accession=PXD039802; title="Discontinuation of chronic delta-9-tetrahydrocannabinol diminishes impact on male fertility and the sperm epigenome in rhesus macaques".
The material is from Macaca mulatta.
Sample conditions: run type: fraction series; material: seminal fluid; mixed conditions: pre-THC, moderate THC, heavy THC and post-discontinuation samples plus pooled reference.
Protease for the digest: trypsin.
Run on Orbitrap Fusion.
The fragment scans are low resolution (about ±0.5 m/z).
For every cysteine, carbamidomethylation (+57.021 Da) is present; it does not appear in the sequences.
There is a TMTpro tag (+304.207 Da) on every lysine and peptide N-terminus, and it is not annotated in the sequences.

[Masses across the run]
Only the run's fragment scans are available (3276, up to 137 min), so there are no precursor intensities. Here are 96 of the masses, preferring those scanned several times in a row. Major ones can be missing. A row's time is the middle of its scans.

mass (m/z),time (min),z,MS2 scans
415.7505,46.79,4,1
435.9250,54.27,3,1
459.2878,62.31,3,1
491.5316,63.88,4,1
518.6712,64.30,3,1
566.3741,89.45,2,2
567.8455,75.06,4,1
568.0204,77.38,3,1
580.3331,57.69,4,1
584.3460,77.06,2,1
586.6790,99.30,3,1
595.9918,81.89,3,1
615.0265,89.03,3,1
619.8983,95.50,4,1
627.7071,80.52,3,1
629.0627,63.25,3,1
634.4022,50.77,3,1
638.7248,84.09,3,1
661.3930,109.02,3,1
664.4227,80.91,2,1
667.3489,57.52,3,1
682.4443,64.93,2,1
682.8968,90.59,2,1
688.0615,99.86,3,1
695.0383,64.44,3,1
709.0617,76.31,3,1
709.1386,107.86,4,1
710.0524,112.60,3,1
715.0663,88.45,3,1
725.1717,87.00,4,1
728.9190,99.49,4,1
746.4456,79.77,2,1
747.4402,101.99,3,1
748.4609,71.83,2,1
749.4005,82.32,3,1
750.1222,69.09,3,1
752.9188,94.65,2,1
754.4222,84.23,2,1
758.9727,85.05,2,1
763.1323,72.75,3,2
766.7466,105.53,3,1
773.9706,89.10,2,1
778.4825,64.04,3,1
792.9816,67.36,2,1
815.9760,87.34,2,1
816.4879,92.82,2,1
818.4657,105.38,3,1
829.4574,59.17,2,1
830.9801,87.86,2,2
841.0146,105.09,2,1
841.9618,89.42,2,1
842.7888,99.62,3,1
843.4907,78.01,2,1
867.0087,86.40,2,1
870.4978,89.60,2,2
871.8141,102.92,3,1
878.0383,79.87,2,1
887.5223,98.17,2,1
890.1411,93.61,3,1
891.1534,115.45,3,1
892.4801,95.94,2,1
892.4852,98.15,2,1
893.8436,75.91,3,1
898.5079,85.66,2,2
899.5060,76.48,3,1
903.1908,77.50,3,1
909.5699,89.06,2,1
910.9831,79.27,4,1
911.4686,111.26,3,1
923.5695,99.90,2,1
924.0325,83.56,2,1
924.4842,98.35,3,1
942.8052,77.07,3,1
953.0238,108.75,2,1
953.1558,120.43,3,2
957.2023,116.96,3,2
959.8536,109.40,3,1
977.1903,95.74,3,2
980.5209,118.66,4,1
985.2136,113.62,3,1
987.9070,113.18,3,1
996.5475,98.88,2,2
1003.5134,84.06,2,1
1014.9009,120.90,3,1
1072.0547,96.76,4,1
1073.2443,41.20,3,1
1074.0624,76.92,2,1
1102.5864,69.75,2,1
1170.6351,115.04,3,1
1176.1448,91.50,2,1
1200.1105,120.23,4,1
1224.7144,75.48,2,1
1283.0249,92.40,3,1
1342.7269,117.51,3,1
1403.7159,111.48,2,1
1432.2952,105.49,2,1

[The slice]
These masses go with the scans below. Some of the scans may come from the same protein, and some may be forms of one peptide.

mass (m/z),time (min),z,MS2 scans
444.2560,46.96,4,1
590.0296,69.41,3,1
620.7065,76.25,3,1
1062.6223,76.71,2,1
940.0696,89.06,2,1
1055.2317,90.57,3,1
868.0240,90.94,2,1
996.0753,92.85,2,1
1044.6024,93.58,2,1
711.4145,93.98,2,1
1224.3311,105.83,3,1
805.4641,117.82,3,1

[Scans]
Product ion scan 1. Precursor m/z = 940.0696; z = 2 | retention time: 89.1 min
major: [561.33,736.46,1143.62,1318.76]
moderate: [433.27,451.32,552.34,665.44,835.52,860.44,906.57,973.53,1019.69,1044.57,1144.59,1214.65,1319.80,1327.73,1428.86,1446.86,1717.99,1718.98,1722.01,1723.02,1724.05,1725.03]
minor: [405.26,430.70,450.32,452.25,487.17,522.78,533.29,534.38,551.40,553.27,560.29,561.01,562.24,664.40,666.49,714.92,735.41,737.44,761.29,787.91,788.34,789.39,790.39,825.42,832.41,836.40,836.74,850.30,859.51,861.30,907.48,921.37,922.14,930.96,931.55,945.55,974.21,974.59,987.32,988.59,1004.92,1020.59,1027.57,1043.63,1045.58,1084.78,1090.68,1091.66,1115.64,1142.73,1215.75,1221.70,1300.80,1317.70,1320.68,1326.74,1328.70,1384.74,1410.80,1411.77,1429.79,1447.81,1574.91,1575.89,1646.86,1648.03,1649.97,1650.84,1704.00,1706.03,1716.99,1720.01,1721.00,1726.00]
Matches:
- QQPMALAVALTK - very strong
Source protein: Lysosomal alpha-glucosidase (GAA, F7AD90)
Peak labels:
405.26,a(1)
433.27,b(1)
451.32,y(1)
452.25,y(1) iso1
533.29,a(2)
552.34,y(2)
553.27,y(2) iso1
561.33,b(2)
562.24,b(2) iso1
665.44,y(3)
666.49,y(3) iso1
736.46,y(4)
737.44,y(4) iso1
789.39,b(4)
790.39,b(4) iso1
832.41,a(5)
835.52,y(5)
836.40,y(5) iso1
860.44,b(5)
861.30,b(5) iso1
906.57,y(6)
907.48,y(6) iso1
945.55,a(6)
973.53,b(6)
1019.69,y(7)
1020.59,y(7) iso1
1027.57,b(7)-NH3
1044.57,b(7)
1045.58,b(7) iso1
1090.68,y(8)
1091.66,y(8) iso1
1115.64,a(8)
1143.62,b(8)
1144.59,b(8) iso1
1214.65,b(9)
1215.75,b(9) iso1
1221.70,y(9)
1300.80,y(10)-H2O
1318.76,y(10)
1319.80,y(10) iso1
1327.73,b(10)
1328.70,b(10) iso1
1410.80,b(11)-H2O
1411.77,b(11)-NH3
1428.86,b(11) or y(11)-H2O
1446.86,y(11)
1447.81,y(11) iso1

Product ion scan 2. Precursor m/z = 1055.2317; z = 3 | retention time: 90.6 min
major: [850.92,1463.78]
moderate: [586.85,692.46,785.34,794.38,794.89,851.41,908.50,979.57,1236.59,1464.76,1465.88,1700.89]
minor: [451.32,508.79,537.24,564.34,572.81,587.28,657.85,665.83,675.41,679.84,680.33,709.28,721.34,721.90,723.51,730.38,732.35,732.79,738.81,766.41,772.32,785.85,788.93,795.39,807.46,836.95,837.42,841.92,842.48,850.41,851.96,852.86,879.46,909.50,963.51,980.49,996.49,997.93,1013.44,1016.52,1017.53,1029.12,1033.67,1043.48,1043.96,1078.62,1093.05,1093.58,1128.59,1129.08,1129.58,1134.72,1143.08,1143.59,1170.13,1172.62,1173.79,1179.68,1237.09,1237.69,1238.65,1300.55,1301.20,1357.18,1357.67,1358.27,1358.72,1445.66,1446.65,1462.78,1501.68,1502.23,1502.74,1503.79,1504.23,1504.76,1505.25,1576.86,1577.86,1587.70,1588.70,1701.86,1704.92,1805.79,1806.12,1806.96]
Matches:
- SITCIHGVWTQLPQCVATDQLK - very strong
Source protein: Complement factor H (CFH, H9H3P6)
Peak labels:
451.32,y(1)
508.79,b(6)++
537.24,b(7)++
564.34,y(2)
586.85,b(8)++
675.41,y(3)-NH3
679.84,b(9)++
692.46,y(3)
730.38,b(10)++
732.35,y(10)++
766.41,b(4)
785.34,b(11)-H2O++
788.93,y(11)++
794.38,b(11)++
807.46,y(4)
850.92,b(12)++
879.46,b(5)
908.50,y(5)
909.50,y(5) iso1
963.51,b(14)++
979.57,y(6)
980.49,y(6) iso1
996.49,y(14)++
1016.52,b(6)
1017.53,b(6) iso1
1043.48,b(15)++
1078.62,y(7)
1093.05,b(16)++
1128.59,b(17)++
1143.08,y(17)++
1172.62,b(8)
1173.79,b(8) iso1
1236.59,b(19)++
1238.65,y(8)
1300.55,b(20)++
1357.18,b(21)++
1463.78,y(10)
1464.76,y(10) iso1
1576.86,y(11)
1577.86,y(11) iso1
1700.89,b(12)
1701.86,b(12) iso1
1704.92,y(12)

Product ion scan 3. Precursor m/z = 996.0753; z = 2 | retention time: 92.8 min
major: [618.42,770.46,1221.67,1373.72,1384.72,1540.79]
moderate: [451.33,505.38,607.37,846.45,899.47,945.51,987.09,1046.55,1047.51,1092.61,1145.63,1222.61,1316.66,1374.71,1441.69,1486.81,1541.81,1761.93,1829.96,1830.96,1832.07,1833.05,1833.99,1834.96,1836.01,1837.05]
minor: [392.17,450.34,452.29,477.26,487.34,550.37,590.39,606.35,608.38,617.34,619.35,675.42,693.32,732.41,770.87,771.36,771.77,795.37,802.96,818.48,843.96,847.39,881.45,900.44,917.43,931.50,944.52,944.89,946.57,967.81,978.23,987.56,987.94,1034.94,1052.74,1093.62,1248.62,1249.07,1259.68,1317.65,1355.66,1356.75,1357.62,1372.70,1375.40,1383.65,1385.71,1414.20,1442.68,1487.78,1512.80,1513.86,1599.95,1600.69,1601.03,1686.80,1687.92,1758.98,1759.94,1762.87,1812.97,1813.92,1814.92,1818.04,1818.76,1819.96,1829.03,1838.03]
Matches:
- SLIGGNVFEYGVK - very strong
Source protein: Complement factor H (CFH, H9H3P6)
Peak labels:
392.17,b(1)
451.33,y(1)
452.29,y(1) iso1
477.26,a(2)
487.34,b(2)-H2O
505.38,b(2)
550.37,y(2)
590.39,a(3) or y(3)-NH3
607.37,y(3)
608.38,y(3) iso1
618.42,b(3)
619.35,b(3) iso1
675.42,b(4)
732.41,b(5)
770.46,y(4)
818.48,a(6)
846.45,b(6)
847.39,b(6) iso1
881.45,y(5)-H2O
899.47,y(5)
900.44,y(5) iso1
945.51,b(7)
946.57,b(7) iso1
987.09,p-H2O++
1046.55,y(6)
1047.51,y(6) iso1
1092.61,b(8)
1093.62,b(8) iso1
1145.63,y(7)
1221.67,b(9)
1222.61,b(9) iso1
1259.68,y(8)
1316.66,y(9)
1317.65,y(9) iso1
1355.66,y(10)-H2O
1356.75,a(10) or y(10)-NH3
1373.72,y(10)
1374.71,y(10) iso1
1384.72,b(10)
1385.71,b(10) iso1
1441.69,b(11)
1442.68,b(11) iso1
1486.81,y(11)
1487.78,y(11) iso1
1512.80,a(12)
1540.79,b(12)
1541.81,b(12) iso1
1599.95,y(12)

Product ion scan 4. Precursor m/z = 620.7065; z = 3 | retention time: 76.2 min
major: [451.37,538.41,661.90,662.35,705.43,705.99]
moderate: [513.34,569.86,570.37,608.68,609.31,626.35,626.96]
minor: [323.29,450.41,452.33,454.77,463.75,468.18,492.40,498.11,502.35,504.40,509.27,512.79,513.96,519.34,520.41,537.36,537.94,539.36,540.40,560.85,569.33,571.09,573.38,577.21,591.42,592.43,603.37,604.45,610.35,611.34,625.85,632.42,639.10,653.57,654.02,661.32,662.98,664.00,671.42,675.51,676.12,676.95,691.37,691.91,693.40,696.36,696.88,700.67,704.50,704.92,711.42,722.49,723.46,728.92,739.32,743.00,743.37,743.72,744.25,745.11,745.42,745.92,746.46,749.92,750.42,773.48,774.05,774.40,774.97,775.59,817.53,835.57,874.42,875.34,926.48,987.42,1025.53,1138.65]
Matches:
- YAATSQVLLASK - very strong
Source protein: Ig-like domain-containing protein (EGK_18625, G7MWV9)
Peak labels:
451.37,y(1)
452.33,y(1) iso1
463.75,b(6)++
513.34,b(7)++
538.41,y(2)
569.86,b(8)++
591.42,y(3)-H2O
609.31,y(3)
626.35,b(9)++ or y(9)++
661.32,y(10)++
662.35,b(10)++
704.50,y(4)-H2O
705.43,b(11)++
711.42,b(4)
722.49,y(4)
723.46,y(4) iso1
835.57,y(5)
1025.53,b(7)

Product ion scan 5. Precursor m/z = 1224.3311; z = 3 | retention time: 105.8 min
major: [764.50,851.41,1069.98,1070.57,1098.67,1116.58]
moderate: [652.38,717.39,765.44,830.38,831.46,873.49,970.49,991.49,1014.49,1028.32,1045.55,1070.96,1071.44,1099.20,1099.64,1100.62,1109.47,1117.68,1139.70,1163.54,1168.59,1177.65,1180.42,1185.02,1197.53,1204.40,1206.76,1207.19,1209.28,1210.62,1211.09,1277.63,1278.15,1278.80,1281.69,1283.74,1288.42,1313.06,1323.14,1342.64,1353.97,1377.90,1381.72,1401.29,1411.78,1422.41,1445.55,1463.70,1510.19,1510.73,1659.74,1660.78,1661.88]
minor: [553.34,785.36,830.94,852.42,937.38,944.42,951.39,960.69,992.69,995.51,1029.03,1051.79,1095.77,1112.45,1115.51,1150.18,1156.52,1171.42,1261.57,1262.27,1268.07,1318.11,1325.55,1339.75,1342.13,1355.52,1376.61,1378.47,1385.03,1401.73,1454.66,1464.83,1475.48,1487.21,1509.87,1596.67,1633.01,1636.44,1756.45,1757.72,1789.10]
Matches:
- VTVLGVATAPQQVLSN[Deamidated]GAPVSNFTYSPDTK - weak
- VTVLGVATAPQQVLSNGAPVSN[Deamidated]FTYSPDTK - very weak
- VTVLGVATAPQ[Deamidated]QVLSNGAPVSNFTYSPDTK - very weak
- VTVLGVATAPQQ[Deamidated]VLSNGAPVSNFTYSPDTK - very weak
Too few site-determining ions to place the modification firmly.
Source protein: Lysosomal alpha-glucosidase (GAA, F7AD90)
Peak labels for the first candidate:
717.39,b(4)
764.50,y(4)
765.44,y(4) iso1
830.38,y(12)++
851.41,y(5)
852.42,y(5) iso1
873.49,b(6)
995.51,y(16)++
1014.49,y(6)
1045.55,b(8)
1098.67,b(9)-H2O
1115.51,y(7)
1116.58,b(9)
1117.68,b(9) iso1
1278.15,y(21)++
1376.61,y(9)
1401.73,b(25)-H2O++
1454.66,b(26)++
1463.70,y(10)
1464.83,y(10) iso1
1659.74,y(12)
1660.78,y(12) iso1

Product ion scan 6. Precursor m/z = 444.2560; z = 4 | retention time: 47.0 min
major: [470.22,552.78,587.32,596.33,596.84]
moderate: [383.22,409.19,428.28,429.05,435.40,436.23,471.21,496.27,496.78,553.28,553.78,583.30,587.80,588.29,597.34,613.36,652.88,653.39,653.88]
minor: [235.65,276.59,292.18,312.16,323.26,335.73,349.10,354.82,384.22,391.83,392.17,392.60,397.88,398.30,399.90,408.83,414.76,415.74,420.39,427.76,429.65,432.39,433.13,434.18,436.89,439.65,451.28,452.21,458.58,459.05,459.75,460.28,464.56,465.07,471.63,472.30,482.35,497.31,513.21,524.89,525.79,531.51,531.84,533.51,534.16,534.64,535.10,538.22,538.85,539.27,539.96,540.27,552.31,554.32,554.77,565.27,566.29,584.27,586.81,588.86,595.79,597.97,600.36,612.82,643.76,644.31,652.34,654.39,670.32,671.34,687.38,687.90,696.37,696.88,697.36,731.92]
Matches:
- NRPGVYISLSAHR - very strong
Source protein: Serine protease 22 (PRSS22, A0A1D5R5A4)
Peak labels:
235.65,y(4)++
312.16,y(2)
383.22,y(3)
384.22,y(3) iso1
414.76,b(5)++
470.22,y(4)
471.21,y(4) iso1
496.27,b(6)++
534.16,b(12)+++
552.78,b(7)++
583.30,y(5)
584.27,y(5) iso1
596.33,b(8)++
652.88,b(9)++
670.32,y(6)
671.34,y(6) iso1

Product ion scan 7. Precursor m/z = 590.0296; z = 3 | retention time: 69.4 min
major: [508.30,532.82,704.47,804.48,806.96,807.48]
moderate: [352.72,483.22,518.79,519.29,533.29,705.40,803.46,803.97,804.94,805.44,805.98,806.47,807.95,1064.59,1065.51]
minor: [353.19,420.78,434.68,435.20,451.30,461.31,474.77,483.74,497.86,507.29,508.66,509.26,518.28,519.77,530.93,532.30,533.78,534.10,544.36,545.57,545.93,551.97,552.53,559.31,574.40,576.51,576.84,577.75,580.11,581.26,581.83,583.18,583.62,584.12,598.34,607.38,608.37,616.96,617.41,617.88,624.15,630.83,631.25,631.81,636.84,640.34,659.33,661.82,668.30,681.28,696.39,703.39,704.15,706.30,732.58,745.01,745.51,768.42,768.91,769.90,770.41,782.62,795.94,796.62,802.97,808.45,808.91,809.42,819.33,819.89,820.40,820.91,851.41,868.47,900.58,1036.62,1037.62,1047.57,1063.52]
Matches:
- RPYFPVPVGK - strong
Source protein: Complement factor H (CFH, H9H3P6)
Peak labels:
352.72,y(4)++
451.30,y(1)
461.31,b(1)
483.22,b(5)++
508.30,y(2)
532.82,b(6)++
607.38,y(3)
608.37,y(3) iso1
630.83,b(8)++
703.39,b(3)-H2O
704.47,y(4)
705.40,y(4) iso1
803.46,y(5)
868.47,b(4)
900.58,y(6)
1064.59,b(6)
1065.51,b(6) iso1

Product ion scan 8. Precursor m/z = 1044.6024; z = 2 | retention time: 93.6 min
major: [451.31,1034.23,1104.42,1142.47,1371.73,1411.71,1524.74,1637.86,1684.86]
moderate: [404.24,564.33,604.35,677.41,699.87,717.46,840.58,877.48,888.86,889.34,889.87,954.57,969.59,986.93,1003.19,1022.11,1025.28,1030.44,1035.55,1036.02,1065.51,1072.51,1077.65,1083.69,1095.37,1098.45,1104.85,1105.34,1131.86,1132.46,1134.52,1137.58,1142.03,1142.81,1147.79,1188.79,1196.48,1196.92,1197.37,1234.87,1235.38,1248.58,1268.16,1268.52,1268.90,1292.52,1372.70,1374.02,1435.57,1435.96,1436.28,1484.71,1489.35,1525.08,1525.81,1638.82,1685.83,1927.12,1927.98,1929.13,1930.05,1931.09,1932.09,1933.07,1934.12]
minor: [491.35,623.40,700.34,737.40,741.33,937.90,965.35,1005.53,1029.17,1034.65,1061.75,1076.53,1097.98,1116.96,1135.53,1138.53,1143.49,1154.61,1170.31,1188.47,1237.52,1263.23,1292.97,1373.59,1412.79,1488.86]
Matches:
- VSLLCQENYLIK - very strong
Source protein: Complement factor H (CFH, H9H3P6)
Peak labels:
404.24,b(1)
451.31,y(1)
491.35,b(2)
564.33,y(2)
604.35,b(3)
677.41,y(3)
717.46,b(4)
840.58,y(4)
877.48,b(5)
954.57,y(5)
1005.53,b(6)
1035.55,p-H2O++
1083.69,y(6)
1134.52,b(7)
1135.53,b(7) iso1
1248.58,b(8)
1371.73,y(8)
1372.70,y(8) iso1
1411.71,b(9)
1412.79,b(9) iso1
1484.71,y(9)
1524.74,b(10)
1637.86,b(11)
1638.82,b(11) iso1
1684.86,y(11)
1685.83,y(11) iso1

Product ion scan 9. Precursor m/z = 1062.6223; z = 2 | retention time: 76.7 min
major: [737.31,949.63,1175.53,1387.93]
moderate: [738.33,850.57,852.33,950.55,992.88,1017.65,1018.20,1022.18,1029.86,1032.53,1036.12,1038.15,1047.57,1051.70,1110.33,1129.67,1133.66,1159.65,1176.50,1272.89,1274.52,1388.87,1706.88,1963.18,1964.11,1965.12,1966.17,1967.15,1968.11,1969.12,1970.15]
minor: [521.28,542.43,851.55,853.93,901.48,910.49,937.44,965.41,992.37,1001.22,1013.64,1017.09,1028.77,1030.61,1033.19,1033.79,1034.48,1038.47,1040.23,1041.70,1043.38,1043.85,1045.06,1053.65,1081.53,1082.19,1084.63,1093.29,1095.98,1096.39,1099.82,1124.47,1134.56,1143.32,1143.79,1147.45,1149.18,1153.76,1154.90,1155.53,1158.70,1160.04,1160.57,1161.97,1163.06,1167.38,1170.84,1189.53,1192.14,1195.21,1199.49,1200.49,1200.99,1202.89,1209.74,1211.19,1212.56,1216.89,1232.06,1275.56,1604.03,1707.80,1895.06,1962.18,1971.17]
Matches:
- LKVPIIDSEVCSR - very strong
Source protein: Serine protease 22 (PRSS22, A0A1D5R5A4)
Peak labels:
521.28,y(4)
737.31,y(6)
738.33,y(6) iso1
850.57,b(2)
851.55,b(2) iso1
852.33,y(7)
853.93,y(12)++
949.63,b(3)
950.55,b(3) iso1
965.41,y(8)
1028.77,b(4)-H2O
1053.65,p-H2O++
1159.65,b(5)
1175.53,y(10)
1176.50,y(10) iso1
1272.89,b(6)
1274.52,y(11)
1275.56,y(11) iso1
1387.93,b(7)
1388.87,b(7) iso1
1604.03,b(9)
1706.88,y(12)
1707.80,y(12) iso1

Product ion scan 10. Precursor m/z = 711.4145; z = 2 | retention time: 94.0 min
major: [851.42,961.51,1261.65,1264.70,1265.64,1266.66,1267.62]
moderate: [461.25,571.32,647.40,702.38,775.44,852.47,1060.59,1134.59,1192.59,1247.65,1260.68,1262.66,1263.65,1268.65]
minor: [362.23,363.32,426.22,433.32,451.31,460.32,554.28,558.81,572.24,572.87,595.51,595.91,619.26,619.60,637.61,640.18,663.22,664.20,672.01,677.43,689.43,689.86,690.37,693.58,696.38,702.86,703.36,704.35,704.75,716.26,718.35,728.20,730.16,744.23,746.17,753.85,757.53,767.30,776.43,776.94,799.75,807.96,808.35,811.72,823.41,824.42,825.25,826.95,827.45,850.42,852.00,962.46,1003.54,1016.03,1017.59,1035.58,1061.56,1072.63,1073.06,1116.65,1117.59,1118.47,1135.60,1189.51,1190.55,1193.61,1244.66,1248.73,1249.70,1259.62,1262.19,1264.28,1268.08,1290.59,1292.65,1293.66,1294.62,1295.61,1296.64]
Matches:
- GVWGFPSVLR - very strong
Source protein: Ig-like domain-containing protein (EGK_18625, G7MWV9)
Peak labels:
362.23,b(1)
363.32,b(1) iso1
433.32,a(2)
461.25,b(2)
554.28,y(5)-NH3
571.32,y(5)
572.24,y(5) iso1
619.26,a(3)
647.40,b(3)
702.38,p-H2O++
704.35,b(4)
718.35,y(6)
775.44,y(7)
776.43,y(7) iso1
823.41,a(5)
851.42,b(5)
961.51,y(8)
962.46,y(8) iso1
1017.59,b(7)-H2O
1035.58,b(7)
1060.59,y(9)
1061.56,y(9) iso1
1116.65,b(8)-H2O
1134.59,b(8)
1135.60,b(8) iso1
1247.65,b(9)
1248.73,b(9) iso1

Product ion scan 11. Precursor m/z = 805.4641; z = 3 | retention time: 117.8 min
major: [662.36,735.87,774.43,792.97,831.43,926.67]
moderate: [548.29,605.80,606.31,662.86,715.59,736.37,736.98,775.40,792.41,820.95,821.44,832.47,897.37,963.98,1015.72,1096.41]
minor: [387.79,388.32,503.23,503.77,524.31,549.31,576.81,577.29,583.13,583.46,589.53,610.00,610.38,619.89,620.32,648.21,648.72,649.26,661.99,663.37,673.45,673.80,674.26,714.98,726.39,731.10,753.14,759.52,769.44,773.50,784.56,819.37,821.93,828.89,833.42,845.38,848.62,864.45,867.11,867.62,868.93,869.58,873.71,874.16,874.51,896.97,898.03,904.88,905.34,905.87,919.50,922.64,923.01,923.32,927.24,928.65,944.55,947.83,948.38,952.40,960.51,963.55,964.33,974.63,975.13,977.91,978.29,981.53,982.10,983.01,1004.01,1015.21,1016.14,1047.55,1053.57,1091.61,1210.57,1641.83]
Matches:
- STGGILDVYIFLGPEPK - very strong
Source protein: Lysosomal alpha-glucosidase (GAA, F7AD90)
Peak labels:
387.79,y(4)++
524.31,b(8)++
548.29,y(2)
549.31,y(2) iso1
605.80,b(9)++
662.36,b(10)++
735.87,b(11)++
774.43,y(4)
775.40,y(4) iso1
792.41,b(12)++
820.95,b(13)++
831.43,y(5)
832.47,y(5) iso1
869.58,b(14)++
904.88,y(13)++
944.55,y(6)
948.38,b(7)
1047.55,b(8)
1091.61,y(7)
1210.57,b(9)

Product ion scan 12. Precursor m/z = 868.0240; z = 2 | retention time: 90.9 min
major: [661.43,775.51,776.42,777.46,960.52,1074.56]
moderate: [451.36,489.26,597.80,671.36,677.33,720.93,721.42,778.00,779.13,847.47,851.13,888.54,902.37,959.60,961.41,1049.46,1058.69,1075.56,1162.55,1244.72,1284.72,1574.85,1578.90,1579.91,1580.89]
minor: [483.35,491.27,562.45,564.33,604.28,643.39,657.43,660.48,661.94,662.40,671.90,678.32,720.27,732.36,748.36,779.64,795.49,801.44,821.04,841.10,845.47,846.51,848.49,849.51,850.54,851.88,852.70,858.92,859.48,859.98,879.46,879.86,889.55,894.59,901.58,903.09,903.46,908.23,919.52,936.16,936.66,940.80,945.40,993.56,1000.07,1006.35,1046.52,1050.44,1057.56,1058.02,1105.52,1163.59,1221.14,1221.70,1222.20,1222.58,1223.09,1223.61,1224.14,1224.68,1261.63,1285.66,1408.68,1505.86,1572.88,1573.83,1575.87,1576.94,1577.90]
Matches:
- GEWVALNPLK - very strong
Source protein: Complement factor H (CFH, H9H3P6)
Peak labels:
451.36,y(1)
491.27,b(2)
564.33,y(2)
643.39,y(3)-H2O
661.43,y(3)
677.33,b(3)
678.32,b(3) iso1
748.36,a(4)
775.51,y(4)
776.42,b(4)
847.47,b(5)
848.49,b(5) iso1
888.54,y(5)
889.55,y(5) iso1
959.60,y(6)
960.52,b(6)
961.41,b(6) iso1
1057.56,b(7)-NH3
1058.69,y(7)
1074.56,b(7)
1075.56,b(7) iso1
1244.72,y(8)
1284.72,b(9)
1285.66,b(9) iso1

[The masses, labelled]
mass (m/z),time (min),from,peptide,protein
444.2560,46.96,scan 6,NRPGVYISLSAHR,PRSS22
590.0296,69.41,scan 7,RPYFPVPVGK,CFH
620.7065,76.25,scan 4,YAATSQVLLASK,Ig-like domain-containing protein (G7MWV9)
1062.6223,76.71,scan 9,LKVPIIDSEVCSR,PRSS22
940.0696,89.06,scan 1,QQPMALAVALTK,GAA
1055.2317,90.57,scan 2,SITCIHGVWTQLPQCVATDQLK,CFH
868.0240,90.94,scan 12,GEWVALNPLK,CFH
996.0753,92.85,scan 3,SLIGGNVFEYGVK,CFH
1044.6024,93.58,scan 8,VSLLCQENYLIK,CFH
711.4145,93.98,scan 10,GVWGFPSVLR,Ig-like domain-containing protein (G7MWV9)
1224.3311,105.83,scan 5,VTVLGVATAPQQVLSN[Deamidated]GAPVSNFTYSPDTK (site uncertain),GAA
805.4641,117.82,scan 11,STGGILDVYIFLGPEPK,GAA

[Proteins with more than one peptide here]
- Scans 1, 5 and 11: 3 peptides of Lysosomal alpha-glucosidase (GAA, F7AD90). These scans cover residues 332-348, 838-849 and 904-933 of its 952 residues.
- Scans 2, 3, 7, 8 and 12: 5 peptides of Complement factor H (CFH, H9H3P6). These scans cover residues 69-78, 97-109, 342-351, 730-751 and 835-846 of its 1235 residues.
- Scans 4 and 10: 2 peptides of Ig-like domain-containing protein (EGK_18625, G7MWV9). These scans cover residues 199-208 and 212-223 of its 600 residues.
- Scans 6 and 9: 2 peptides of Serine protease 22 (PRSS22, A0A1D5R5A4). These scans cover residues 304-316 and 376-388 of its 423 residues.